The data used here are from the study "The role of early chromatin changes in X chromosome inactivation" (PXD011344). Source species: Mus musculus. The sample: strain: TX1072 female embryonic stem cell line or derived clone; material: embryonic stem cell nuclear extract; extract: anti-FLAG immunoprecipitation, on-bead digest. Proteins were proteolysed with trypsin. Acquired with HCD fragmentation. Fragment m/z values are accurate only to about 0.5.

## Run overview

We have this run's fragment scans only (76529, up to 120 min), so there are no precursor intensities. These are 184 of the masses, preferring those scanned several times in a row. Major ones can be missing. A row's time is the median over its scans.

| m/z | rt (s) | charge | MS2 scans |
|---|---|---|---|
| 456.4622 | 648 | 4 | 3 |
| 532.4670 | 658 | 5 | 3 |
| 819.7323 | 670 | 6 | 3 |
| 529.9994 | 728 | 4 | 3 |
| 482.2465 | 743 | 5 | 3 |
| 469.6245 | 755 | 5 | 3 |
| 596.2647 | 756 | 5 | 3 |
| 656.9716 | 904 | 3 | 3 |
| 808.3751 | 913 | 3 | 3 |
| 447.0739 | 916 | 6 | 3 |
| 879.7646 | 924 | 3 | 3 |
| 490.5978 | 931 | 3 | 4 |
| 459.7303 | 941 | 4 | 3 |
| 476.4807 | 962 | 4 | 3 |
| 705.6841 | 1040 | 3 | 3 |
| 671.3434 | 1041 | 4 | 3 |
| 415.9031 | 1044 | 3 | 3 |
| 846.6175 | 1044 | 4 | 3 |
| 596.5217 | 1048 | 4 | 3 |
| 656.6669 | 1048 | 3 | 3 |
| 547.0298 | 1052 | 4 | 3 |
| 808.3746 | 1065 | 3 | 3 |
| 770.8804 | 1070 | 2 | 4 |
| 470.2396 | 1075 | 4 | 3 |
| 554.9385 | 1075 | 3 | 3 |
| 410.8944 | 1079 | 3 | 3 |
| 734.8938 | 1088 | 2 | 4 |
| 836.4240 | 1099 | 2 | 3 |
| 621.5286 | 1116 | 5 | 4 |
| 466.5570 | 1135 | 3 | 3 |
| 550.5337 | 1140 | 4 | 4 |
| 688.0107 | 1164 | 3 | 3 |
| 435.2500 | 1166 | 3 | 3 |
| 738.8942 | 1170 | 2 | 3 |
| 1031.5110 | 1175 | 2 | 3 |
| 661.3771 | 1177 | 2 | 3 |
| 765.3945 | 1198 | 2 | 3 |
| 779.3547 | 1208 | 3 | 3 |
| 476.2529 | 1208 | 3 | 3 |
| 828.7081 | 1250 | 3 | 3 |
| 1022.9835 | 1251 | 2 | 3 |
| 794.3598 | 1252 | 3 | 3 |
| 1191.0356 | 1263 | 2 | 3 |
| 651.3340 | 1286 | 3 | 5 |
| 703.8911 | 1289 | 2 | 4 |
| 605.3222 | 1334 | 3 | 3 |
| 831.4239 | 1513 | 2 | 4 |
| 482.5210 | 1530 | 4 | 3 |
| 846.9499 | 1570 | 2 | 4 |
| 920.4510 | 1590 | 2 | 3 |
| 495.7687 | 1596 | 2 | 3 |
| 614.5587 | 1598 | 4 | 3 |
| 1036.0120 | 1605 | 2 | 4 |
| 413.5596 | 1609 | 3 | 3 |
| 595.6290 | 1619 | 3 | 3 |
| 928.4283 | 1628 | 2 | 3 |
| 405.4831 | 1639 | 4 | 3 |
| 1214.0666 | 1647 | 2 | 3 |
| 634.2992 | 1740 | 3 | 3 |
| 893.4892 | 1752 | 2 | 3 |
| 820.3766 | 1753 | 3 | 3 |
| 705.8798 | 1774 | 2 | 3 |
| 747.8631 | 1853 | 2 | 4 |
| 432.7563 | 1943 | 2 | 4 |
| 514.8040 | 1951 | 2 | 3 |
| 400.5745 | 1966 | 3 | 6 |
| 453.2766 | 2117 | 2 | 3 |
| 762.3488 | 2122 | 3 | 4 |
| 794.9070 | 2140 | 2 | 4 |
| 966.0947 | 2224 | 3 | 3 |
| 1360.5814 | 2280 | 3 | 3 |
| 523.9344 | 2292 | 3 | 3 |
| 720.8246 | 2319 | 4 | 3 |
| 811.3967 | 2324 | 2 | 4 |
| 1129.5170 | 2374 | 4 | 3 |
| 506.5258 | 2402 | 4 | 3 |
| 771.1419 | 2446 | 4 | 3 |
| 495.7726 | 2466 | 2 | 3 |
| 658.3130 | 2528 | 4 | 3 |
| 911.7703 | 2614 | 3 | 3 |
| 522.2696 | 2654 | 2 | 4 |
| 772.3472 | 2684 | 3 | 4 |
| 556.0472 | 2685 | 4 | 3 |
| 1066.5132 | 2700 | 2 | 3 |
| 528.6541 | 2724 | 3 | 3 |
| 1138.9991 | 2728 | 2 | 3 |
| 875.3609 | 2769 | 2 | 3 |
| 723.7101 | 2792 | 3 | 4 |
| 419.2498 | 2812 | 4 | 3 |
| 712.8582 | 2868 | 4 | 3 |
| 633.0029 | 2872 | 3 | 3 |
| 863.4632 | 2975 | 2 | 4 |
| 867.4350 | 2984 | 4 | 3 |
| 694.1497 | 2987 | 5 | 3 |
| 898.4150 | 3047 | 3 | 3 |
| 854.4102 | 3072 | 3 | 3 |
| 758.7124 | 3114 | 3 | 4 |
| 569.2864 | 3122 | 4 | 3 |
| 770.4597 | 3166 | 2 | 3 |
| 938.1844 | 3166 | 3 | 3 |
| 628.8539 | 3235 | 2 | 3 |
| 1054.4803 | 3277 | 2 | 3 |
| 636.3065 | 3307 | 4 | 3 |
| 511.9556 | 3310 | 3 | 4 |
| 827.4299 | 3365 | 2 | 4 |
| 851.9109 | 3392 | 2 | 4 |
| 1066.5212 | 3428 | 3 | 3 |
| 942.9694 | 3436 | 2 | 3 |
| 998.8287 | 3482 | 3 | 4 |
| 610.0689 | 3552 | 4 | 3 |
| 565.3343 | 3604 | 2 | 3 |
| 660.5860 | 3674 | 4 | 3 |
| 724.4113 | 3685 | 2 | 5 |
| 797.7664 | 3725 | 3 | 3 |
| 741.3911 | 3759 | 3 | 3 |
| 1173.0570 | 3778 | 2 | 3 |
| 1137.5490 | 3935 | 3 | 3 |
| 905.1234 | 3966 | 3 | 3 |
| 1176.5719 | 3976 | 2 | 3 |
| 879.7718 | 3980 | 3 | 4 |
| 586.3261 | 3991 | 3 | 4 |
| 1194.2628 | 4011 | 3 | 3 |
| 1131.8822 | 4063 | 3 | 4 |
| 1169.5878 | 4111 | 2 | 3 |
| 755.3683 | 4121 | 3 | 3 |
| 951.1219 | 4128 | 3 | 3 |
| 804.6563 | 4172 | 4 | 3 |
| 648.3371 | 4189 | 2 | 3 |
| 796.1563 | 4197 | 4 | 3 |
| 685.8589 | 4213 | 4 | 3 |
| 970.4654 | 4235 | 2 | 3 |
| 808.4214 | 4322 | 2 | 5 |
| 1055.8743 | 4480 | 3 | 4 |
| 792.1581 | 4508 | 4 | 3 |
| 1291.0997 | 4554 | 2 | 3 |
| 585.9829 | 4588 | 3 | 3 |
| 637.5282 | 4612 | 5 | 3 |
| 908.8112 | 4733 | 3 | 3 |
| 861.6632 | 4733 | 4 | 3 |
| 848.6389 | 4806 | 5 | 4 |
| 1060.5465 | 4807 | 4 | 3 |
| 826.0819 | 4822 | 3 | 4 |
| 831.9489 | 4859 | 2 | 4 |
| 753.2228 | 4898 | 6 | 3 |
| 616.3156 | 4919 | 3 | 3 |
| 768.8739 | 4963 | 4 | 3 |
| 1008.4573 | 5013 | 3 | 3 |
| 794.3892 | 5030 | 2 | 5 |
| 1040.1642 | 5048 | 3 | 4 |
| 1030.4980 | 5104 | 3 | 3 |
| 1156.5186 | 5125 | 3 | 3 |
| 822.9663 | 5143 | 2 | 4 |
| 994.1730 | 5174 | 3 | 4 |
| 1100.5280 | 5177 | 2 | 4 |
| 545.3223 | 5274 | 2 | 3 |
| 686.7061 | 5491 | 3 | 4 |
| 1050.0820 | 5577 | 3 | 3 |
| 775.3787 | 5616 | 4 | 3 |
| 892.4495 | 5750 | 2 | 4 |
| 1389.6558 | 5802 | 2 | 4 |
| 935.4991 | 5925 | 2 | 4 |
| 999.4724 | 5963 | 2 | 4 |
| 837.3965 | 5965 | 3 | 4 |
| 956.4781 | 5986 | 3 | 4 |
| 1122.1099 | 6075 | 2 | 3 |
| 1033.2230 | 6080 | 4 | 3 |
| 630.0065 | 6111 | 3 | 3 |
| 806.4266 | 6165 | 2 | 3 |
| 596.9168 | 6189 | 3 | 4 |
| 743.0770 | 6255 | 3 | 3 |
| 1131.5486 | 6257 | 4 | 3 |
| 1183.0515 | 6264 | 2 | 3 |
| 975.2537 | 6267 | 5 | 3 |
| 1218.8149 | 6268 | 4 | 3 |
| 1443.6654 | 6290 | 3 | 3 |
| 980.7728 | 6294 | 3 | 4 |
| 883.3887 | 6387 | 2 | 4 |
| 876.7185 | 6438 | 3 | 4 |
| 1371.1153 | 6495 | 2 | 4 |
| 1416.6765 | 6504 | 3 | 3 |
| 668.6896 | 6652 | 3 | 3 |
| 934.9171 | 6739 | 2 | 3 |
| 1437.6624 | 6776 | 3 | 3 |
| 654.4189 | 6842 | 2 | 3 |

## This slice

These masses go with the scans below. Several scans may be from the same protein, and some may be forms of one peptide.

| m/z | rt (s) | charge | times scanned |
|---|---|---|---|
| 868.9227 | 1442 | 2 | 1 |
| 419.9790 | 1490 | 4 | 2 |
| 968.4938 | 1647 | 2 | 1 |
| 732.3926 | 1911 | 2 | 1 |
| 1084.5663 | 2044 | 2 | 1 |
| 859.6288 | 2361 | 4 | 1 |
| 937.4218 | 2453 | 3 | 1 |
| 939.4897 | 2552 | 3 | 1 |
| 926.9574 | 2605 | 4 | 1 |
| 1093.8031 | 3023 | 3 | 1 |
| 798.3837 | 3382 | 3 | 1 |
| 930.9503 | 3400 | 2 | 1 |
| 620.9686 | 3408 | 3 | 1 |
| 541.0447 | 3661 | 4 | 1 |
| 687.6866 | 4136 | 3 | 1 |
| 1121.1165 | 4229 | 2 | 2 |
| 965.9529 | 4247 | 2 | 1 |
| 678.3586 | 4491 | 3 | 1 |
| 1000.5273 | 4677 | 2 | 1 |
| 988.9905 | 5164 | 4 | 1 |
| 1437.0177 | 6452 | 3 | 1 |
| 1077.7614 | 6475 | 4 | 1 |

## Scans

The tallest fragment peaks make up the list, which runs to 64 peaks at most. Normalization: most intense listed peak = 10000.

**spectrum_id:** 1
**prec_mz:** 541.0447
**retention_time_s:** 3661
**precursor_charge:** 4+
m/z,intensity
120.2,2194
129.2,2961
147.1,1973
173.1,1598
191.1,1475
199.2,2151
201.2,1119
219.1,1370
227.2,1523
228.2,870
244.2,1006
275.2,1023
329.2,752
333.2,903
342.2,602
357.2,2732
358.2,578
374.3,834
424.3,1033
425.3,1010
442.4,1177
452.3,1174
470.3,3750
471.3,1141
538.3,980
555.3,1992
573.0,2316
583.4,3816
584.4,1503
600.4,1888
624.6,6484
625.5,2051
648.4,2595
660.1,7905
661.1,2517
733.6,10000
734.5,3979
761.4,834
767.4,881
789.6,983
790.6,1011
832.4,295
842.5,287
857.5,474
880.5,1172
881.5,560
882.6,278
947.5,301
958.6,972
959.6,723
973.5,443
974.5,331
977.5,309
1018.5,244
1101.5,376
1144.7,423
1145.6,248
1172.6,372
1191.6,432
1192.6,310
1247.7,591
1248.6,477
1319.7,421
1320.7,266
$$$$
Peak assignments:
- 120.2: immonium F
- 129.2: y1-18
- 147.1: y1
- 199.2: a2
- 227.2: b2
- 275.2: y2
- 357.2: y3-17
- 358.2: y3-17 isotope
- 374.3: y3
- 452.3: b5-18
- 470.3: b5
- 471.3: b5 isotope
- 555.3: a6
- 573.0: y10(2+)
- 583.4: b6
- 584.4: b6 isotope
- 600.4: y5
- 624.6: y11(2+)
- 660.1: y12(2+)
- 733.6: y13(2+)
- 857.5: y7
- 958.6: y8
- 959.6: y8 isotope
- 1144.7: y10
- 1145.6: y10 isotope
- 1247.7: y11
- 1248.6: y11 isotope
Proposed sequence: ILGADLIFACGETEKPEVKK
How sure: 0.99
Not ruled out: -
Source protein: Microtubule-actin cross-linking factor 1, isoforms 1/2/3/4 (Macf1, Q9QXZ0)

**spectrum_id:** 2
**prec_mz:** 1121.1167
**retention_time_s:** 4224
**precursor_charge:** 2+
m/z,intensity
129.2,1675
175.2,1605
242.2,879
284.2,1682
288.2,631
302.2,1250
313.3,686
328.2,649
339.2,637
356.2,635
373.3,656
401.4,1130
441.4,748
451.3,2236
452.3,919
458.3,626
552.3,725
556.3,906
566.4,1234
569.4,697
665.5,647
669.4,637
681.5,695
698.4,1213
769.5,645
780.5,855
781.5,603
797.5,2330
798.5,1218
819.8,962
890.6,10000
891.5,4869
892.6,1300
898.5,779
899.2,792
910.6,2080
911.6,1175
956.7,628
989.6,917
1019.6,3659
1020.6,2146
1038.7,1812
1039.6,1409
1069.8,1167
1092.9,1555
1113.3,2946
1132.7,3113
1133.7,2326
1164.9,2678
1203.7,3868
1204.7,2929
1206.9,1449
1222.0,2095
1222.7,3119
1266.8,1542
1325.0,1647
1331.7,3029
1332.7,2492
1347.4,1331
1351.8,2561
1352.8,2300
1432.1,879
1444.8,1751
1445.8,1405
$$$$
Peak assignments:
- 175.2: y1
- 242.2: b2
- 288.2: y2
- 313.3: b3
- 441.4: b4
- 451.3: y3
- 452.3: y3 isotope
- 552.3: b5-17
- 566.4: y4
- 569.4: b5
- 665.5: y5
- 681.5: b6-17
- 698.4: b6
- 769.5: a7
- 780.5: b7-17
- 797.5: b7
- 798.5: b7 isotope
- 890.6: y7
- 891.5: y7 isotope
- 910.6: b8
- 911.6: b8 isotope
- 1019.6: y8
- 1038.7: b9
- 1039.6: b9 isotope
- 1132.7: y9
- 1133.7: y9 isotope
- 1203.7: y10
- 1204.7: y10 isotope
- 1222.7: b11
- 1331.7: y11
- 1332.7: y11 isotope
- 1351.8: b12
- 1352.8: b12 isotope
- 1444.8: y12
- 1445.8: y12 isotope
Proposed sequence: LKAQQEVLQALEPQVDYLR
How sure: 0.99
Not ruled out: -
Source protein: Microtubule-actin cross-linking factor 1, isoforms 1/2/3/4 (Macf1, Q9QXZ0)

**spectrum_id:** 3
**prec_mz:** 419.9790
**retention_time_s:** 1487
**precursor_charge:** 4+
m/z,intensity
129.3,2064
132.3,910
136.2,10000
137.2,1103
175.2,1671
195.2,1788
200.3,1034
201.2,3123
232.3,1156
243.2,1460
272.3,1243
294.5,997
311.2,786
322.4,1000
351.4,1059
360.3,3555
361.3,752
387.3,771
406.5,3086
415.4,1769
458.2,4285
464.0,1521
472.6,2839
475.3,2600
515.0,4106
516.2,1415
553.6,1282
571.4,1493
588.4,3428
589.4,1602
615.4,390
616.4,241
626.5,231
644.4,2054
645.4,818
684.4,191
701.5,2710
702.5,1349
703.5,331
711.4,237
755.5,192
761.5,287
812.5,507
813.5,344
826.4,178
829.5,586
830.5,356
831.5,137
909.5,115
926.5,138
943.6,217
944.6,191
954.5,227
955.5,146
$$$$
Peak assignments:
- 136.2: immonium Y
- 175.2: y1
- 200.3: b2
- 232.3: y2
- 311.2: b3-18
- 351.4: y6(2+)
- 360.3: y3
- 361.3: y3 isotope
- 406.5: y7-18(2+)
- 415.4: y7(2+)
- 458.2: b4
- 472.6: y8(2+)
- 475.3: y4
- 571.4: b5
- 588.4: y5
- 589.4: y5 isotope
- 701.5: y6
- 702.5: y6 isotope
- 812.5: y7-17
- 813.5: y7-17 isotope
- 829.5: y7
- 943.6: y8
Proposed sequence: AKEEIYNQLLDKGR
How sure: 0.99
Not ruled out: -
Source protein: Microtubule-actin cross-linking factor 1, isoforms 1/2/3/4 (Macf1, Q9QXZ0)

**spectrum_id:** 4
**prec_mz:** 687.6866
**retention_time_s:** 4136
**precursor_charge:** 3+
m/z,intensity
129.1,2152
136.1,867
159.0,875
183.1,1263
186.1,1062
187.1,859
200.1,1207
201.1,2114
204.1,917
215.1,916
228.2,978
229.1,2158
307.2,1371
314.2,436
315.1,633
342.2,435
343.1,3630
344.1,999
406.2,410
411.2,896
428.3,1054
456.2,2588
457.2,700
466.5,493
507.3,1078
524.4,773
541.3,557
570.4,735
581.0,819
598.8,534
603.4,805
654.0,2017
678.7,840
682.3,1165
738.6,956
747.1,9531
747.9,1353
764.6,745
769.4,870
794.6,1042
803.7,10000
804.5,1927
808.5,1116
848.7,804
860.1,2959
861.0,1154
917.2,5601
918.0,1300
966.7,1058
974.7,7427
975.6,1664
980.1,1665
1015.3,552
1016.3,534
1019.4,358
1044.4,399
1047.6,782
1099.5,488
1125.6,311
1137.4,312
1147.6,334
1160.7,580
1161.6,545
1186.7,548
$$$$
Peak assignments:
- 129.1: y1-18
- 159.0: immonium W
- 186.1: y2-18
- 201.1: a2
- 204.1: y2
- 229.1: b2
- 307.2: y3
- 315.1: a3
- 343.1: b3
- 406.2: y4
- 456.2: b4
- 457.2: b4 isotope
- 507.3: y5
- 541.3: a5
- 654.0: y11(2+)
- 747.1: y13(2+)
- 794.6: y14-18(2+)
- 803.7: y14(2+)
- 808.5: y7
- 860.1: y15(2+)
- 917.2: y16(2+)
- 974.7: y17(2+)
- 1125.6: b10
Proposed sequence: LDNLLGEVRDKWDTVCGK
How sure: 0.99
Not ruled out: -
Source protein: Microtubule-actin cross-linking factor 1, isoforms 1/2/3/4 (Macf1, Q9QXZ0)

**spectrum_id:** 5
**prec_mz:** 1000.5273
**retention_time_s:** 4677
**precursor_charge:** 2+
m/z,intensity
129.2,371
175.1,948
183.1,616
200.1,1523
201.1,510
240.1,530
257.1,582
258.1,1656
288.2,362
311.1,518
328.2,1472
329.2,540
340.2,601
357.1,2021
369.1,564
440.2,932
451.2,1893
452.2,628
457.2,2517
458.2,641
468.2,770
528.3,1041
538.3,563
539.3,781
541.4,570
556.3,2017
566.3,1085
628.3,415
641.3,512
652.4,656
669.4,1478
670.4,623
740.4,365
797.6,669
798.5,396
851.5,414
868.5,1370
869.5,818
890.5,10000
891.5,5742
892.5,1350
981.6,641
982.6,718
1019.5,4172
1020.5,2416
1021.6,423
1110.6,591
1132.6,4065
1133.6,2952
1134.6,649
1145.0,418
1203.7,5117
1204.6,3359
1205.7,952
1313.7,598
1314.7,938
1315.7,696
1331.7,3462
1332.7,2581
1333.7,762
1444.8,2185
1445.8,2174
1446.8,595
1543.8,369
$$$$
Against scan 2, the neutral mass is about 241.18 Da lighter. The peaks in common include that scan's y3, y4, y7, y8, y9, y10, y11 and y12. Moved by the same mass: scan 2's b4 to 200.1 (b2 here), b5 to 328.2 (b3 here), b6 to 457.2 (b4 here), b7 to 556.3 (b5 here), b8 to 669.4 (b6 here).
Peak assignments:
- 175.1: y1
- 183.1: b2-17
- 200.1: b2
- 288.2: y2
- 311.1: b3-17
- 328.2: b3
- 440.2: b4-17
- 451.2: y3
- 452.2: y3 isotope
- 457.2: b4
- 458.2: b4 isotope
- 528.3: a5
- 538.3: b5-18
- 539.3: b5-17
- 556.3: b5
- 566.3: y4
- 641.3: a6
- 652.4: b6-17
- 669.4: b6
- 670.4: b6 isotope
- 797.6: b7
- 798.5: b7 isotope
- 851.5: b8-17
- 868.5: b8
- 869.5: b8 isotope
- 890.5: y7
- 891.5: y7 isotope
- 981.6: b9
- 1019.5: y8
- 1020.5: y8 isotope
- 1110.6: b10
- 1132.6: y9
- 1133.6: y9 isotope
- 1203.7: y10
- 1204.6: y10 isotope
- 1313.7: y11-18
- 1314.7: y11-17
- 1315.7: y11-17 isotope
- 1331.7: y11
- 1332.7: y11 isotope
- 1444.8: y12
- 1445.8: y12 isotope
- 1543.8: y13
Proposed sequence: AQQEVLQALEPQVDYLR
How sure: 0.99
Not ruled out: -
Source protein: Microtubule-actin cross-linking factor 1, isoforms 1/2/3/4 (Macf1, Q9QXZ0)

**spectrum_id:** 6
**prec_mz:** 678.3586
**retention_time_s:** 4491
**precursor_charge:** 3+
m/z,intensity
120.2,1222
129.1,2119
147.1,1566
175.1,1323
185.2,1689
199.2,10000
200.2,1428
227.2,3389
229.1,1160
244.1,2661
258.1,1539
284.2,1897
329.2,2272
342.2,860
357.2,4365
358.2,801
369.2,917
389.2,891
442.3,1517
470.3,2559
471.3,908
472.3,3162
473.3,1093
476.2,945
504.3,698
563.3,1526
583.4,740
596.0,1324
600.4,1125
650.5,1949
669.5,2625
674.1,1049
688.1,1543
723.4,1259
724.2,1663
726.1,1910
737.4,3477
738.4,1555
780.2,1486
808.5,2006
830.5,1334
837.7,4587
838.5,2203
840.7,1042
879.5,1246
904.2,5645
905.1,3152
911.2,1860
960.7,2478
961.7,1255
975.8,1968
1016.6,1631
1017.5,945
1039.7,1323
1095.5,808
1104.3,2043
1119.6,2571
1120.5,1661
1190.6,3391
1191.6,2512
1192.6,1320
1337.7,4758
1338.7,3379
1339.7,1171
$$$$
Compared with scan 1, this peptide measures about 128.10 Da lighter. The peaks in common include scan 1's b2, b5 and y1. Moved by the same mass, divided by the ion's charge: scan 1's y5 to 472.3 (y4 here), y8 to 830.5 (y7 here), y10 to 1016.6 (y9 here), y11 to 1119.6 (y10 here), y12(2+) to 596.0 (y11(2+) here).
Peak assignments:
- 120.2: immonium F
- 129.1: y1-18
- 147.1: y1
- 199.2: a2
- 227.2: b2
- 284.2: b3
- 470.3: b5
- 471.3: b5 isotope
- 472.3: y4
- 473.3: y4 isotope
- 596.0: y11(2+)
- 600.4: y5
- 669.5: y12(2+)
- 726.1: y13(2+)
- 830.5: y7
- 904.2: y17(2+)
- 960.7: y18(2+)
- 1016.6: y9
- 1119.6: y10
- 1120.5: y10 isotope
- 1190.6: y11
- 1191.6: y11 isotope
- 1337.7: y12
- 1338.7: y12 isotope
Proposed sequence: ILGADLIFACGETEKPEVK
How sure: 0.99
Not ruled out: -
Source protein: Microtubule-actin cross-linking factor 1, isoforms 1/2/3/4 (Macf1, Q9QXZ0)

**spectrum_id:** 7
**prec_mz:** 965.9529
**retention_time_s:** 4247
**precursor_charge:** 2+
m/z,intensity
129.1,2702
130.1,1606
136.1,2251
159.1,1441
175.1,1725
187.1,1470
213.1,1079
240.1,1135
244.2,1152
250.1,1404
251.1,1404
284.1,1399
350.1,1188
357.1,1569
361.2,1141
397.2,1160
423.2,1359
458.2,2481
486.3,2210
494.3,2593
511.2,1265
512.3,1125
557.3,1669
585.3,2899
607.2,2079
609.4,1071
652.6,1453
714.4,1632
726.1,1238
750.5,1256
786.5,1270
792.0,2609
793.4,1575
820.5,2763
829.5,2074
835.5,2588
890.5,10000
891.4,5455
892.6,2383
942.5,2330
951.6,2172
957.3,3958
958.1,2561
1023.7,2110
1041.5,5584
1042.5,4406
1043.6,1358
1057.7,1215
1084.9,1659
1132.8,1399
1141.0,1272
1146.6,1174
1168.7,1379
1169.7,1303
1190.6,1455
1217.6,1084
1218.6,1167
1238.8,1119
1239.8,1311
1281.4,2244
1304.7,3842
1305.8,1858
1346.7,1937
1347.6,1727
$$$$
Peak assignments:
- 129.1: y1-18
- 159.1: immonium W
- 250.1: y2
- 361.2: y3-18
- 458.2: a4
- 486.3: b4
- 494.3: y4
- 557.3: a5
- 585.3: b5
- 607.2: y5
- 609.4: y10(2+)
- 714.4: b6
- 792.0: y13(2+)
- 793.4: y6
- 820.5: y14(2+)
- 829.5: b7
- 890.5: y7
- 891.4: y7 isotope
- 942.5: b8
- 957.3: prec-18(2+)
- 1041.5: b9
- 1042.5: b9 isotope
- 1217.6: y10
- 1346.7: y11
- 1347.6: y11 isotope
Proposed sequence: YQGHVEDLVPWIDECK
How sure: 0.99
Not ruled out: -
Source protein: Microtubule-actin cross-linking factor 1, isoforms 1/2/3/4 (Macf1, Q9QXZ0)

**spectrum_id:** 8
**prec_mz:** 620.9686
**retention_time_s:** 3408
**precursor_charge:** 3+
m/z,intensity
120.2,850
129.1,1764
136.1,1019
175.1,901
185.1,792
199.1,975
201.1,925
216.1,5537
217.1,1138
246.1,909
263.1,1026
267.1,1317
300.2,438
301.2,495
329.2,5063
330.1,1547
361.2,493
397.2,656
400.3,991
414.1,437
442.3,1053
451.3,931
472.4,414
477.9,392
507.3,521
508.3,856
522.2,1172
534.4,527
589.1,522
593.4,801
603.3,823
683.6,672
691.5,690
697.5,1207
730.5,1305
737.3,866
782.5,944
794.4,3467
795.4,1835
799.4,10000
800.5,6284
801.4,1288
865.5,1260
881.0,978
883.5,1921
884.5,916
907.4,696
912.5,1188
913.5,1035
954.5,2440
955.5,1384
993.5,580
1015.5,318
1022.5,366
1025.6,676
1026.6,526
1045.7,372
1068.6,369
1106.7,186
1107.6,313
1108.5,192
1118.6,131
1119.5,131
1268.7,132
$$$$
Peak assignments:
- 120.2: immonium F
- 129.1: y1-18
- 361.2: b3-18
- 442.3: b7(2+)
- 451.3: y4
- 477.9: b8(2+)
- 508.3: b4
- 522.2: y5
- 534.4: b9(2+)
- 593.4: a5
- 603.3: b5-18
- 737.3: y7
- 794.4: y8
- 795.4: y8 isotope
- 865.5: b7-18
- 883.5: b7
- 884.5: b7 isotope
- 907.4: y9
- 954.5: b8
- 955.5: b8 isotope
- 1107.6: b10-17
- 1108.5: b10-17 isotope
Proposed sequence: HQLEIFDALGSQACSNK
How sure: 0.99
Not ruled out: -
Source protein: Microtubule-actin cross-linking factor 1, isoforms 1/2/3/4 (Macf1, Q9QXZ0)

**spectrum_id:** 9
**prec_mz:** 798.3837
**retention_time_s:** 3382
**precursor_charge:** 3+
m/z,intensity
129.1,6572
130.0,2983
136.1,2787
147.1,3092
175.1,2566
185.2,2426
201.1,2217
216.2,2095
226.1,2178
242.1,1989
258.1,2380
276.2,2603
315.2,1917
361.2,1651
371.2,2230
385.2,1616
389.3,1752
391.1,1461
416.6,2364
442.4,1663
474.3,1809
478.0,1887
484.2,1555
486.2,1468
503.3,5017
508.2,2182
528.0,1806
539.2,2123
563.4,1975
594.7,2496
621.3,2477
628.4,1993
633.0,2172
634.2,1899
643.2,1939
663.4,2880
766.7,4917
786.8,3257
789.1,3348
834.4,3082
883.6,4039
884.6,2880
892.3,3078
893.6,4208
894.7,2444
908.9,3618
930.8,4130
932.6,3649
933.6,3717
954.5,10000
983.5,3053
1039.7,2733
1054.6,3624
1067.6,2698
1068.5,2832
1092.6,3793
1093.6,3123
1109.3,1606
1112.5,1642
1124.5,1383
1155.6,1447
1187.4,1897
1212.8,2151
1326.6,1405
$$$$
Relative to scan 8, the neutral mass is about 532.25 Da heavier. Shared peaks include that scan's b4, b7, b7(2+), b8 and b8(2+). Shifted by that mass: scan 8's y4 to 983.5 (y8 here), y5 to 1054.6 (y9 here), y8 to 1326.6 (y12 here).
Peak assignments:
- 129.1: y1-18
- 147.1: y1
- 258.1: y2-18
- 276.2: y2
- 361.2: b3-18
- 389.3: y3
- 442.4: b7(2+)
- 478.0: b8(2+)
- 486.2: y4-17
- 503.3: y4
- 508.2: b4
- 528.0: y9(2+)
- 621.3: b5
- 883.6: b7
- 884.6: b7 isotope
- 954.5: b8
- 983.5: y8
- 1039.7: a9
- 1054.6: y9
- 1067.6: b9
- 1124.5: b20(2+) or b10
- 1326.6: y12
Proposed sequence: HQLEIFDALGSQAC(+47.98)SNKNLEK
How sure: 0.80
Not ruled out: -
Source protein: Microtubule-actin cross-linking factor 1, isoforms 1/2/3/4 (Macf1, Q9QXZ0), if the peptide is right

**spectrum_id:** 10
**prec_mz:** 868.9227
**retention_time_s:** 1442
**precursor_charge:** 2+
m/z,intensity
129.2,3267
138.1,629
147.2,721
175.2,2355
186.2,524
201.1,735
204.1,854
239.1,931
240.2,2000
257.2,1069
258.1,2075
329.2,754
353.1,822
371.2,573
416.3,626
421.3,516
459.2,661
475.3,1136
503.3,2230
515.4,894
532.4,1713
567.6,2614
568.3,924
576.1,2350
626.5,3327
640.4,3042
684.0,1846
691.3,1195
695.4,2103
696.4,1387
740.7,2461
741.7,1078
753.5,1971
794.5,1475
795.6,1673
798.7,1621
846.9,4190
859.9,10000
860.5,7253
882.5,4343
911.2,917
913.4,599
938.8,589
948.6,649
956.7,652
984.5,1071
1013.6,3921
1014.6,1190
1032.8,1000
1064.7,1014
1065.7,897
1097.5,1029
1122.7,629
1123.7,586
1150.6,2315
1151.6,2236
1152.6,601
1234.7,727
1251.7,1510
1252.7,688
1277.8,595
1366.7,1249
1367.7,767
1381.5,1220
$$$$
Peak assignments:
- 175.2: y1
- 240.2: b2-18
- 258.1: b2
- 353.1: b3-18
- 371.2: b3
- 416.3: y3
- 503.3: y4
- 576.1: y9(2+)
- 626.5: y10(2+)
- 640.4: y5
- 684.0: y11(2+)
- 740.7: y12(2+)
- 753.5: y6
- 795.6: y13-18(2+)
- 859.9: prec-18(2+)
- 882.5: y7
- 984.5: b8
- 1013.6: y8
- 1014.6: y8 isotope
- 1097.5: b9
- 1150.6: y9
- 1251.7: y10
- 1252.7: y10 isotope
- 1366.7: y11
- 1367.7: y11 isotope
Proposed sequence: EQLDTHMELHSQLR
How sure: 0.99
Not ruled out: -
Source protein: Microtubule-actin cross-linking factor 1, isoforms 1/2/3/4 (Macf1, Q9QXZ0)

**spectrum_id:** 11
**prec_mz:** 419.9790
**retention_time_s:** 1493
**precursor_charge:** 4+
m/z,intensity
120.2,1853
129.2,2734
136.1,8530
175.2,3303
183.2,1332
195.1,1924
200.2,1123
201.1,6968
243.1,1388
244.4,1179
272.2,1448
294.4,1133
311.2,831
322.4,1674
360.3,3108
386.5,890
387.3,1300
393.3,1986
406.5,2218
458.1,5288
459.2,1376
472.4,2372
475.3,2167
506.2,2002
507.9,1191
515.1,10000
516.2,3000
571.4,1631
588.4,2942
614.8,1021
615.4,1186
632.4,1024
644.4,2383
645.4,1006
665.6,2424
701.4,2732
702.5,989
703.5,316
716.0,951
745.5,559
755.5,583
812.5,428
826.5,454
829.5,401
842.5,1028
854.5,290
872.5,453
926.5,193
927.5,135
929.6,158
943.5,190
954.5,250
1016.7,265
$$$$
The same precursor as scan 3 and at about the same time. The peaks in common include that scan's y1, y3, y4, y5, y6, y7, y8 and y8(2+).
Peak assignments:
- 136.1: immonium Y
- 175.2: y1
- 183.2: b2-17
- 200.2: b2
- 311.2: b3-18
- 360.3: y3
- 472.4: y8(2+)
- 475.3: y4
- 571.4: b5
- 588.4: y5
- 701.4: y6
- 702.5: y6 isotope
- 812.5: y7-17
- 829.5: y7
- 943.5: y8
Proposed sequence: AKEEIYNQLLDKGR
How sure: 0.99
Not ruled out: -
Source protein: Microtubule-actin cross-linking factor 1, isoforms 1/2/3/4 (Macf1, Q9QXZ0)

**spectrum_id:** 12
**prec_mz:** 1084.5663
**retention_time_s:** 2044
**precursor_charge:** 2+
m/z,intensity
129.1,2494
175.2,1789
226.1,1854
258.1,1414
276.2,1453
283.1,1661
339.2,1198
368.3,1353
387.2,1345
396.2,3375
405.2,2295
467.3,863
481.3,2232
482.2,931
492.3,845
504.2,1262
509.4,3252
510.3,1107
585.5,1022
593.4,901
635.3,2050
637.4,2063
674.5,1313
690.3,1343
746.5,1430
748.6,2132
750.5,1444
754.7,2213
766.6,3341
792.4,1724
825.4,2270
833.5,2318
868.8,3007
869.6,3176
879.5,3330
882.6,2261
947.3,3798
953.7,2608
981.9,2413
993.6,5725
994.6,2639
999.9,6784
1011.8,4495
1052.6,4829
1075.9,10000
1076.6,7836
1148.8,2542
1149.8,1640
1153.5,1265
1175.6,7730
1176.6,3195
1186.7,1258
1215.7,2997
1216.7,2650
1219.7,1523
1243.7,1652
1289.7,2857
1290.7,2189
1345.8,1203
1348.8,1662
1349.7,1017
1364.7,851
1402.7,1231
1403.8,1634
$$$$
Peak assignments:
- 129.1: y1-18
- 258.1: y2-18
- 276.2: y2
- 368.3: a4
- 387.2: y3-18
- 396.2: b4
- 405.2: y3
- 481.3: a5
- 492.3: b5-17
- 504.2: y4
- 509.4: b5
- 510.3: b5 isotope
- 635.3: y5
- 637.4: b6
- 746.5: y6-17
- 766.6: y13(2+) or b7
- 879.5: b8
- 882.6: b16(2+)
- 947.3: b17(2+)
- 993.6: b9
- 994.6: b9 isotope
- 999.9: y17(2+)
- 1011.8: b18(2+)
- 1075.9: prec-18(2+)
- 1175.6: y10
- 1176.6: y10 isotope
- 1219.7: b11
- 1289.7: y11
- 1290.7: y11 isotope
- 1348.8: b12
- 1349.7: b12 isotope
- 1402.7: y12
Proposed sequence: IGPQLKELNPEEGKMVEEK
How sure: 0.99
Not ruled out: -
Source protein: Microtubule-actin cross-linking factor 1, isoforms 1/2/3/4 (Macf1, Q9QXZ0)

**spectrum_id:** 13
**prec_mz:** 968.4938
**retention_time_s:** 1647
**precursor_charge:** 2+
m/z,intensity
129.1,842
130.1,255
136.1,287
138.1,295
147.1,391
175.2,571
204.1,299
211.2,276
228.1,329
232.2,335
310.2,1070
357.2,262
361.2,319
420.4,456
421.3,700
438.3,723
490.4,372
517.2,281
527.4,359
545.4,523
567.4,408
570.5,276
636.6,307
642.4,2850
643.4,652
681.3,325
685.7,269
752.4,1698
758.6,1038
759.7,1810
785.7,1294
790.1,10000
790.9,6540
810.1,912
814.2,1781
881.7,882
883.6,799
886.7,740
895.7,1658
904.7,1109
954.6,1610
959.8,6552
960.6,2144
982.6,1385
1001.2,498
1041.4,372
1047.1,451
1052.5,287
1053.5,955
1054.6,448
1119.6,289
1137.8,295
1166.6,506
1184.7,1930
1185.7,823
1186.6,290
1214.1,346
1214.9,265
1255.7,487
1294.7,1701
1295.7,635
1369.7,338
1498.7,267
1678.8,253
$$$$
Peak assignments:
- 129.1: y1-18
- 136.1: immonium Y
- 147.1: y1
- 211.2: b2-17
- 228.1: b2
- 310.2: y2
- 357.2: b3
- 420.4: y3-18
- 421.3: y3-17
- 438.3: y3
- 527.4: b5
- 567.4: y4
- 642.4: b6
- 643.4: b6 isotope
- 681.3: y5
- 752.4: y6 or b7-18
- 790.1: y14(2+)
- 814.2: b15(2+)
- 883.6: b8
- 895.7: b16(2+)
- 954.6: y8 or a9
- 959.8: prec-18(2+)
- 982.6: b9
- 1052.5: b10-17
- 1053.5: y9
- 1054.6: y9 isotope
- 1184.7: b11
- 1185.7: b11 isotope
- 1255.7: b12
- 1294.7: y11
- 1295.7: y11 isotope
- 1369.7: b13
- 1498.7: b14
Proposed sequence: AREGLDKLVSDANEQYK
How sure: 0.99
Not ruled out: -
Source protein: Microtubule-actin cross-linking factor 1, isoforms 1/2/3/4 (Macf1, Q9QXZ0)

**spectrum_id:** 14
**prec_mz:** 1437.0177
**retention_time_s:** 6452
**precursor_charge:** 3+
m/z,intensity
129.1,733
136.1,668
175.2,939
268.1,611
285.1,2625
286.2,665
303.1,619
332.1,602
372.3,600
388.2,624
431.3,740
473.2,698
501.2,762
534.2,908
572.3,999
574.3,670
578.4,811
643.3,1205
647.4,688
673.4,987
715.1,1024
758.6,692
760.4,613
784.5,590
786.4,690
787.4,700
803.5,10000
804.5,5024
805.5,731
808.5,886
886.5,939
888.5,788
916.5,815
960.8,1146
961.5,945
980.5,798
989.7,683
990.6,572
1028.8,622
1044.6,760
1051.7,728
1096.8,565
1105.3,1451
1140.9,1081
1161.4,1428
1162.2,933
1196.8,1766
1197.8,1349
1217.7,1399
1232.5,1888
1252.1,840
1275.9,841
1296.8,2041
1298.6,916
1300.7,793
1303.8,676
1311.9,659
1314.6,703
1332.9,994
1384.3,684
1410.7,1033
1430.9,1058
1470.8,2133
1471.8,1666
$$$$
Peak assignments:
- 136.1: immonium Y
- 175.2: y1
- 285.1: b2
- 303.1: y2
- 372.3: b3
- 431.3: y3
- 473.2: b4
- 578.4: y4
- 715.1: y12(2+)
- 758.6: y13(2+)
- 786.4: y6-17
- 803.5: y6
- 804.5: y6 isotope
- 916.5: y7
- 960.8: b26(3+)
- 1044.6: y8
- 1161.4: b19(2+)
- 1196.8: b20(2+)
- 1232.5: b21(2+)
- 1275.9: b22(2+)
- 1314.6: y11-17
- 1332.9: b24(2+)
- 1410.7: y12-18
Proposed sequence: FHSTYEELTGWLREAEEELAASGGQSPTGEQIPQFQQR at M+2
How sure: 0.90
Not ruled out: -
Source protein: Microtubule-actin cross-linking factor 1, isoforms 1/2/3/4 (Macf1, Q9QXZ0)

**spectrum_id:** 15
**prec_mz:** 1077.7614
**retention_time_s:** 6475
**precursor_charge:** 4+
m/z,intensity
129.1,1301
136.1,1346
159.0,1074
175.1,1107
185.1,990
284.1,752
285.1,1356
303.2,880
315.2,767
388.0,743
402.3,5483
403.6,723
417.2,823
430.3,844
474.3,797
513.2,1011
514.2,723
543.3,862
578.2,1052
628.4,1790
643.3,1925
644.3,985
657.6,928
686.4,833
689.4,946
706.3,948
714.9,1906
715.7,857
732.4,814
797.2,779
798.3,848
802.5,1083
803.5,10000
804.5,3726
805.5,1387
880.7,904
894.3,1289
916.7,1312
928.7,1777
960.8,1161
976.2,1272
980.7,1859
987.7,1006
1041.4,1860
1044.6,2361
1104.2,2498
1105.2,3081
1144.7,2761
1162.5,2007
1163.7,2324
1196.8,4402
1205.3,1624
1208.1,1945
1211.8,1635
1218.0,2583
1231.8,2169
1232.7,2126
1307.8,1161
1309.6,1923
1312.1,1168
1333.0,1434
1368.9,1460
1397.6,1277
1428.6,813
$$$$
Peak assignments:
- 136.1: immonium Y
- 159.0: immonium W
- 175.1: y1
- 285.1: b2
- 303.2: y2
- 402.3: y6(2+)
- 578.2: y4
- 706.3: y5
- 714.9: y12(2+)
- 798.3: b20(3+)
- 803.5: y6
- 804.5: y6 isotope
- 894.3: b7
- 916.7: y7
- 960.8: b26(3+)
- 1044.6: y8
- 1196.8: b20(2+)
- 1333.0: b24(2+)
- 1428.6: y12
Proposed sequence: FHSTYEELTGWLREAEEELAASGGQSPTGEQIPQFQQR at M+1
How sure: 0.20
Not ruled out: FHSTYEELTGWLR(+0.98)EAEEELAASGGQSPTGEQIPQFQQR - 0.15
A deamidated peptide is hard to tell from a heavier isotope of the unmodified one.
Source protein: Microtubule-actin cross-linking factor 1, isoforms 1/2/3/4 (Macf1, Q9QXZ0), if the peptide is right

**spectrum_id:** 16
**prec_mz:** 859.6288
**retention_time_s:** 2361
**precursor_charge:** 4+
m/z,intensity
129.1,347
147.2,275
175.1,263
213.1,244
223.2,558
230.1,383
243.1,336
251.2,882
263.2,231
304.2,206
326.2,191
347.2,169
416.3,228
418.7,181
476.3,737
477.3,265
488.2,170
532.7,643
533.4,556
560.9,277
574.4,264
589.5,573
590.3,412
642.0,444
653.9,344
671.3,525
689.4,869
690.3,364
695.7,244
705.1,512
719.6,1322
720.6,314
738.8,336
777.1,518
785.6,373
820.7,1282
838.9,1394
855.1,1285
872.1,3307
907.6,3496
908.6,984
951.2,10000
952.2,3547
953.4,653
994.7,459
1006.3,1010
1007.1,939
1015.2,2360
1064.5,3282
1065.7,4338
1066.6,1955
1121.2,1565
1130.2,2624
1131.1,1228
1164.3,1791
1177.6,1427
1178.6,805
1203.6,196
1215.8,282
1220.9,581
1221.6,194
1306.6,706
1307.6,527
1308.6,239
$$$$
Peak assignments:
- 175.1: y1
- 416.3: b4
- 476.3: b9(2+)
- 560.9: y12(2+)
- 574.4: b6
- 589.5: b11(2+)
- 653.9: b12(2+)
- 671.3: b7-18
- 689.4: b7
- 719.6: y15(2+)
- 777.1: y16(2+)
- 820.7: y17(2+)
- 872.1: y18(2+)
- 907.6: y19(2+)
- 951.2: y20(2+)
- 1006.3: y21-18(2+) or y21-17(2+)
- 1015.2: y21(2+)
- 1064.5: b10
- 1065.7: y22(2+)
- 1121.2: y23-18(2+)
- 1130.2: y23(2+)
- 1177.6: b11
- 1178.6: b11 isotope
- 1306.6: b12
Proposed sequence: RGSDASDFDLLETQSACSDTSESSAAGGQGSSRR
How sure: 0.99
Not ruled out: -
Source protein: Microtubule-actin cross-linking factor 1, isoforms 1/2/3/4 (Macf1, Q9QXZ0)

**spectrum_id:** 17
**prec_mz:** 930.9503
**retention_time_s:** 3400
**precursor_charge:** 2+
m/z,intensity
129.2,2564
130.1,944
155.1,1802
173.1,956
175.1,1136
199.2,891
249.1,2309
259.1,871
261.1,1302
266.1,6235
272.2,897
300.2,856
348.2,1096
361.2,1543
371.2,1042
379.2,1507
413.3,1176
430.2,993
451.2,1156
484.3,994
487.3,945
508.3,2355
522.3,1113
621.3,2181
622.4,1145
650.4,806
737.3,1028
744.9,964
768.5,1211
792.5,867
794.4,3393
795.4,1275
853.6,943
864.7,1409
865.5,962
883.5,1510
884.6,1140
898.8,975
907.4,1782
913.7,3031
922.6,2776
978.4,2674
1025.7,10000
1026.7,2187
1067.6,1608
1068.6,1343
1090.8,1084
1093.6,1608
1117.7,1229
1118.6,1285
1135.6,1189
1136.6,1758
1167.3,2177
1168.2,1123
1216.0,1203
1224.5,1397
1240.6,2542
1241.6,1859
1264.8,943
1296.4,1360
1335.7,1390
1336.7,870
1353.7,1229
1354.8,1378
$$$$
The same neutral mass as scan 8, in a different charge state and at about the same time. Recurring here: that scan's b4, b7, y4, y5, y7, y8 and y9.
Peak assignments:
- 129.2: y1-18
- 249.1: b2-17
- 261.1: y2
- 266.1: b2
- 348.2: y3
- 361.2: b3-18
- 379.2: b3
- 451.2: y4
- 508.3: b4
- 522.3: y5
- 621.3: b5
- 622.4: b5 isotope
- 650.4: y6
- 737.3: y7
- 768.5: b6
- 794.4: y8
- 795.4: y8 isotope
- 883.5: b7
- 907.4: y9
- 978.4: y10
- 1067.6: b9
- 1068.6: b9 isotope
- 1093.6: y11
- 1240.6: y12
- 1241.6: y12 isotope
- 1335.7: y13-18
- 1336.7: y13-18 isotope
- 1353.7: y13
Proposed sequence: HQLEIFDALGSQACSNK
How sure: 0.99
Not ruled out: -
Source protein: Microtubule-actin cross-linking factor 1, isoforms 1/2/3/4 (Macf1, Q9QXZ0)

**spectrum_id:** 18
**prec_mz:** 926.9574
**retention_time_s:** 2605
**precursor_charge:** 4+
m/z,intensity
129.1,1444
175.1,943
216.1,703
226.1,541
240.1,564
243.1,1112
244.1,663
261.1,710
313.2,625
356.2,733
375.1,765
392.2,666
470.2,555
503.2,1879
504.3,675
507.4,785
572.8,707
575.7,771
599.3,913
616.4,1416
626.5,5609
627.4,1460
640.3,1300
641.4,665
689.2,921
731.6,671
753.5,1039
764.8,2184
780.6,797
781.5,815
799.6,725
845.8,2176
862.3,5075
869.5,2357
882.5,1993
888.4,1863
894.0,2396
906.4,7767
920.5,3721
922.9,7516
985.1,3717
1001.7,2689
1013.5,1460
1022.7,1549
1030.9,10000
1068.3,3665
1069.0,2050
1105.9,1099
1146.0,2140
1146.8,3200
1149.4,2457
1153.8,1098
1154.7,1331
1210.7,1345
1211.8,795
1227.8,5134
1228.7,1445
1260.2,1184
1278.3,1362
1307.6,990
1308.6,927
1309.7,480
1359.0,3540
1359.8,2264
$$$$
Relative to scan 10, the neutral mass is about 1967.97 Da heavier. Recurring here: that scan's y1, y5, y6, y7, y8, y9(2+) and y10(2+).
Peak assignments:
- 175.1: y1
- 243.1: b2-18
- 261.1: b2
- 375.1: b3
- 503.2: y4 or b4
- 507.4: y8(2+)
- 575.7: y9(2+)
- 599.3: b5-17
- 616.4: b5
- 626.5: y10(2+)
- 640.3: y5
- 641.4: y5 isotope
- 689.2: y17(3+)
- 753.5: y6
- 764.8: y19(3+)
- 780.6: b22(3+)
- 882.5: y7
- 906.4: y24(3+)
- 922.9: prec-18(4+)
- 985.1: b19(2+) or b27(3+)
- 1001.7: y27(3+)
- 1013.5: y8
- 1022.7: b28(3+)
- 1030.9: y28(3+)
- 1068.3: y29(3+) or b29(3+)
- 1146.0: y19(2+)
- 1227.8: b23(2+)
- 1278.3: b24(2+)
- 1359.0: y24(2+)
Proposed sequence: MENQLSASKPTGGLPETAREQLDTHMELHSQLR
How sure: 0.99
Not ruled out: -
Source protein: Microtubule-actin cross-linking factor 1, isoforms 1/2/3/4 (Macf1, Q9QXZ0)

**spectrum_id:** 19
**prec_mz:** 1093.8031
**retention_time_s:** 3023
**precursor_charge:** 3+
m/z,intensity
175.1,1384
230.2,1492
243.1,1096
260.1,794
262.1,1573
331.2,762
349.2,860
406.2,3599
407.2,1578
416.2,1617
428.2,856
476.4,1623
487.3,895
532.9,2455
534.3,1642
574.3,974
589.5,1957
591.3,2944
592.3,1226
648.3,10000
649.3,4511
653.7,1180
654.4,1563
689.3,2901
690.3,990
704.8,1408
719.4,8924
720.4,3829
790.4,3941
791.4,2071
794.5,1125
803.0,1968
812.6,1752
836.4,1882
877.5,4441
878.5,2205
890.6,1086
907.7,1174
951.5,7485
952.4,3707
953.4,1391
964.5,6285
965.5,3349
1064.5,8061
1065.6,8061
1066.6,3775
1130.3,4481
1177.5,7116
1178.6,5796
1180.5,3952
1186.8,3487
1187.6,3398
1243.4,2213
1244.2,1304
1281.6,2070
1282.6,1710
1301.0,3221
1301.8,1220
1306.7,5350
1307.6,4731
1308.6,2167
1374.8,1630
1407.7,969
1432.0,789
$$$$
Relative to scan 16, the neutral mass is about 156.10 Da lighter. Recurring here: scan 16's b6, b7, b9(2+), b10, b11, b11(2+), b12 and y1.
Peak assignments:
- 175.1: y1
- 262.1: y2
- 331.2: y3-18
- 349.2: y3
- 406.2: y4
- 416.2: b4
- 476.4: b9(2+)
- 487.3: b5
- 532.9: b10(2+)
- 534.3: y5
- 574.3: b6
- 589.5: b11(2+)
- 591.3: y6
- 592.3: y6 isotope
- 648.3: y7
- 649.3: y7 isotope
- 689.3: b7
- 690.3: b7 isotope
- 719.4: y8
- 720.4: y8 isotope
- 790.4: y9
- 791.4: y9 isotope
- 836.4: b8
- 877.5: y10
- 878.5: y10 isotope
- 951.5: b9
- 952.4: b9 isotope
- 964.5: y11
- 965.5: y11 isotope
- 1064.5: b10
- 1177.5: b11
- 1178.6: b11 isotope
- 1180.5: y13
- 1281.6: y14
- 1282.6: y14 isotope
- 1306.7: b12
- 1307.6: b12 isotope
- 1407.7: b13
Proposed sequence: RGSDASDFDLLETQSACSDTSESSAAGGQGSSR
How sure: 0.99
Not ruled out: -
Source protein: Microtubule-actin cross-linking factor 1, isoforms 1/2/3/4 (Macf1, Q9QXZ0)

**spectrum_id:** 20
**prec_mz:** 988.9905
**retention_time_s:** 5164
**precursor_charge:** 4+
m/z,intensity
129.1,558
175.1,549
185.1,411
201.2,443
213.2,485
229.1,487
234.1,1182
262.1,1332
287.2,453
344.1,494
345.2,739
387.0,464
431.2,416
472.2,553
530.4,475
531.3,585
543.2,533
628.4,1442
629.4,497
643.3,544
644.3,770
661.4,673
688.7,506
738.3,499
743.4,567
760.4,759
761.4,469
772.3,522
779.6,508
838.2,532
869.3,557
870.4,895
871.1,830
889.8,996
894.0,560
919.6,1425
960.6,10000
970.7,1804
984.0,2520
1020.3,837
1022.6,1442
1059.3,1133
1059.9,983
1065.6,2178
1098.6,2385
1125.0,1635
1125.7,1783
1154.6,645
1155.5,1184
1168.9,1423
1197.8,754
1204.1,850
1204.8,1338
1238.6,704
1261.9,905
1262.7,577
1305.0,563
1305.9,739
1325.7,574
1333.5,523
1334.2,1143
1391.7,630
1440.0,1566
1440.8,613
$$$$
Peak assignments:
- 175.1: y1
- 234.1: a2
- 262.1: b2
- 345.2: b3-18
- 387.0: y6(2+)
- 431.2: y3
- 531.3: b5-17
- 661.4: b6
- 688.7: y11(2+)
- 743.4: b7-17
- 760.4: b7
- 761.4: b7 isotope
- 838.2: y14(2+)
- 889.8: y24(3+) or b8
- 919.6: y7
- 960.6: y26(3+)
- 970.7: y16(2+)
- 984.0: y27(3+)
- 1020.3: y17(2+)
- 1022.6: y28(3+)
- 1065.6: y29(3+)
- 1098.6: y30(3+)
- 1125.0: y19(2+)
- 1154.6: b11-18
- 1168.9: y20(2+)
- 1197.8: y33(3+)
- 1204.1: y21(2+)
- 1261.9: y22(2+)
- 1305.0: y10
- 1440.0: y26(2+)
Proposed sequence: NFTQGLVEDAPDGSDASPLVHQAEVAQQEFLEVKQR
How sure: 0.99
Not ruled out: -
Source protein: Microtubule-actin cross-linking factor 1, isoforms 1/2/3/4 (Macf1, Q9QXZ0)

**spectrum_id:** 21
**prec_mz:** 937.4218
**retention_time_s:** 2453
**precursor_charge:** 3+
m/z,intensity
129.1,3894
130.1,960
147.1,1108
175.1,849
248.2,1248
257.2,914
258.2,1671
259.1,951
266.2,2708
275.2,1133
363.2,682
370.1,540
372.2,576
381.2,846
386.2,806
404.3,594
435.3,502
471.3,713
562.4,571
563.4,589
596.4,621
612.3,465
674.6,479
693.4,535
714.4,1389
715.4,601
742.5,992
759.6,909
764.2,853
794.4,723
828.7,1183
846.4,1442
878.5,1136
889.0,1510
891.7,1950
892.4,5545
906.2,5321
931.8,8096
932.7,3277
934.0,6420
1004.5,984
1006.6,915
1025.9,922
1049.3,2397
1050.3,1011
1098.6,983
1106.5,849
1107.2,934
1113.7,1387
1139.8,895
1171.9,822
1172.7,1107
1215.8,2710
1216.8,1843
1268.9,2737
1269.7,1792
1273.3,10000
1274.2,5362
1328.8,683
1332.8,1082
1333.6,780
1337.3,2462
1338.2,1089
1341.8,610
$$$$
Peak assignments:
- 129.1: y1-18
- 147.1: y1
- 248.2: b2-18
- 257.2: y2-18
- 258.2: y2-17
- 266.2: b2
- 275.2: y2
- 363.2: b3-18
- 381.2: b3
- 386.2: y3-18
- 404.3: y3
- 693.4: y6
- 714.4: b6
- 715.4: b6 isotope
- 742.5: y13(2+) or b12(2+)
- 794.4: y7
- 889.0: b23(3+)
- 892.4: b15(2+)
- 931.8: prec-18(3+)
- 1049.3: y18(2+)
- 1106.5: y19(2+)
- 1139.8: b20(2+)
- 1171.9: y20(2+)
- 1215.8: y21(2+)
- 1268.9: b22(2+)
- 1273.3: y22(2+)
- 1332.8: b23(2+)
- 1337.3: y23(2+)
Proposed sequence: HKDSMDELFSHRGEIFSTCGEEQK
How sure: 0.99
Not ruled out: -
Source protein: Microtubule-actin cross-linking factor 1, isoforms 1/2/3/4 (Macf1, Q9QXZ0)

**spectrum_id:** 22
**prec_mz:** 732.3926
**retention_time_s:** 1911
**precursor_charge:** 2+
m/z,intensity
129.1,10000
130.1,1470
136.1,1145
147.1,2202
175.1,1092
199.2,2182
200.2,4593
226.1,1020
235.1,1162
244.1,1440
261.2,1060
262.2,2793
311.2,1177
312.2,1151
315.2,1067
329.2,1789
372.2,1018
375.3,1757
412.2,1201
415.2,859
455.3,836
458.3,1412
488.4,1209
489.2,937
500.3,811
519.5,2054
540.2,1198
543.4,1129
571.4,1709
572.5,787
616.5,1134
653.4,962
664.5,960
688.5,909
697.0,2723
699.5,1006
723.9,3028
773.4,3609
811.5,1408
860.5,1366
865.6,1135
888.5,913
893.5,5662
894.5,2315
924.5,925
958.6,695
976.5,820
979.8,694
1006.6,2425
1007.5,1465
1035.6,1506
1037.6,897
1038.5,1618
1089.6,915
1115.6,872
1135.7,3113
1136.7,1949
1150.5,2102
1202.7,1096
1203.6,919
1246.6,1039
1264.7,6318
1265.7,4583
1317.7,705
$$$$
Relative to scan 3, the neutral mass is about 213.12 Da lighter. The peaks in common include that scan's b2, b4 and b5. Moved by the same mass: that scan's y3 to 147.1 (y1 here), y4 to 262.2 (y2 here), y5 to 375.3 (y3 here), y6 to 488.4 (y4 here), y7 to 616.5 (y5 here).
Peak assignments:
- 129.1: y1-18
- 136.1: immonium Y
- 147.1: y1
- 200.2: b2
- 244.1: y2-18
- 262.2: y2
- 311.2: b3-18
- 329.2: b3
- 375.3: y3
- 458.3: b4
- 488.4: y4
- 543.4: a5
- 571.4: b5
- 572.5: b5 isotope
- 616.5: y5
- 697.0: y11(2+)
- 893.5: y7
- 894.5: y7 isotope
- 958.6: b8-18
- 976.5: b8
- 1006.6: y8
- 1007.5: y8 isotope
- 1089.6: b9
- 1135.7: y9
- 1136.7: y9 isotope
- 1202.7: b10
- 1203.6: b10 isotope
- 1264.7: y10
- 1265.7: y10 isotope
- 1317.7: b11
Proposed sequence: AKEEIYNQLLDK
How sure: 0.99
Not ruled out: -
Source protein: Microtubule-actin cross-linking factor 1, isoforms 1/2/3/4 (Macf1, Q9QXZ0)

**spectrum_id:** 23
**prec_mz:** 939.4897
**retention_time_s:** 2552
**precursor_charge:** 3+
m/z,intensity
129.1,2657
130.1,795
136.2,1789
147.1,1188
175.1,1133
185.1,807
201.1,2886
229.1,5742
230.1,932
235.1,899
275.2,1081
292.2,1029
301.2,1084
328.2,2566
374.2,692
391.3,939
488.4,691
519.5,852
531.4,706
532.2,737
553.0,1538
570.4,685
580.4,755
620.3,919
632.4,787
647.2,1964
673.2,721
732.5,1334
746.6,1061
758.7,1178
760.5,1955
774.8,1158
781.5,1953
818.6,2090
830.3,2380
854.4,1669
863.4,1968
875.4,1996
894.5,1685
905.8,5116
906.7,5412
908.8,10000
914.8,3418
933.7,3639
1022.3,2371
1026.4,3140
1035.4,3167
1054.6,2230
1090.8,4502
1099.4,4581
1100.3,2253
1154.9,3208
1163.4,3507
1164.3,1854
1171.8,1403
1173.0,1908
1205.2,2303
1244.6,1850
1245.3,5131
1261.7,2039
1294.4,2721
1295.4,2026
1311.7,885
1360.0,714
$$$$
Peak assignments:
- 129.1: y1-18
- 136.2: immonium Y
- 147.1: y1
- 201.1: a2
- 229.1: b2
- 275.2: y2
- 328.2: b3
- 374.2: b6(2+)
- 519.5: y4
- 632.4: y5
- 818.6: y7
- 830.3: y20(3+)
- 863.4: y21(3+)
- 875.4: b7
- 914.8: y15(2+)
- 1035.4: y17(2+)
- 1099.4: y18(2+)
- 1163.4: y19(2+)
- 1244.6: y20(2+)
- 1294.4: y21(2+)
Proposed sequence: VEVYQQQIEMEKLNHQGELMLKK at M+1
How sure: 0.80
Not ruled out: VEVYQQQIEMEKLN(+0.98)HQGELMLKK - 0.15
A deamidated peptide is hard to tell from a heavier isotope of the unmodified one.
Source protein: Microtubule-actin cross-linking factor 1, isoforms 1/2/3/4 (Macf1, Q9QXZ0)

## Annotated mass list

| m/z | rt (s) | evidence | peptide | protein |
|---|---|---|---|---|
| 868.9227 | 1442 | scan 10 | EQLDTHMELHSQLR | Macf1 |
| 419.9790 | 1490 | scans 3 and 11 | AKEEIYNQLLDKGR | Macf1 |
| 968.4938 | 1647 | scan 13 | AREGLDKLVSDANEQYK | Macf1 |
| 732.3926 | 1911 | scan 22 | AKEEIYNQLLDK | Macf1 |
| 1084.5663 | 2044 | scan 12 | IGPQLKELNPEEGKMVEEK | Macf1 |
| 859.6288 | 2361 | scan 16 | RGSDASDFDLLETQSACSDTSESSAAGGQGSSRR | Macf1 |
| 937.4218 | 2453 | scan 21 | HKDSMDELFSHRGEIFSTCGEEQK | Macf1 |
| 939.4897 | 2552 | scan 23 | VEVYQQQIEMEKLNHQGELMLKK at M+1 (uncertain) | Macf1 |
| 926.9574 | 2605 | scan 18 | MENQLSASKPTGGLPETAREQLDTHMELHSQLR | Macf1 |
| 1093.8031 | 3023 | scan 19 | RGSDASDFDLLETQSACSDTSESSAAGGQGSSR | Macf1 |
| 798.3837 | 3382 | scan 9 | HQLEIFDALGSQAC(+47.98)SNKNLEK (uncertain) | Macf1, if the peptide is right |
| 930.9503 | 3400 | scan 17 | HQLEIFDALGSQACSNK | Macf1 |
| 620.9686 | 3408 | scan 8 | HQLEIFDALGSQACSNK | Macf1 |
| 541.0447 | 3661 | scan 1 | ILGADLIFACGETEKPEVKK | Macf1 |
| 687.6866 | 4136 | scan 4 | LDNLLGEVRDKWDTVCGK | Macf1 |
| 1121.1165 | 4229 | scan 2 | LKAQQEVLQALEPQVDYLR | Macf1 |
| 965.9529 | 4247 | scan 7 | YQGHVEDLVPWIDECK | Macf1 |
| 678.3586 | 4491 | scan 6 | ILGADLIFACGETEKPEVK | Macf1 |
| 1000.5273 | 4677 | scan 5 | AQQEVLQALEPQVDYLR | Macf1 |
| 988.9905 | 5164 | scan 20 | NFTQGLVEDAPDGSDASPLVHQAEVAQQEFLEVKQR | Macf1 |
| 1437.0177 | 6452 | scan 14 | FHSTYEELTGWLREAEEELAASGGQSPTGEQIPQFQQR at M+2 | Macf1 |
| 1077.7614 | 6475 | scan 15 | FHSTYEELTGWLREAEEELAASGGQSPTGEQIPQFQQR at M+1 (only a guess) | Macf1, if the peptide is right |

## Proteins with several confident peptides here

- Scans 1, 2, 3, 4, 5, 6, 7, 8, 10, 11, 12, 13, 14, 16, 17, 18, 19, 20, 21, 22 and 23: 19 peptides of Microtubule-actin cross-linking factor 1, isoforms 1/2/3/4 (Macf1, Q9QXZ0). These scans cover residues 4872-4887, 4995-5011, 5016-5070, 5526-5563, 5596-5612, 5683-5706, 5802-5820, 6022-6041, 6117-6139, 6307-6353, 6587-6604 and 7294-7327 of its 7354 residues. Scans 9 and 15 may belong here too.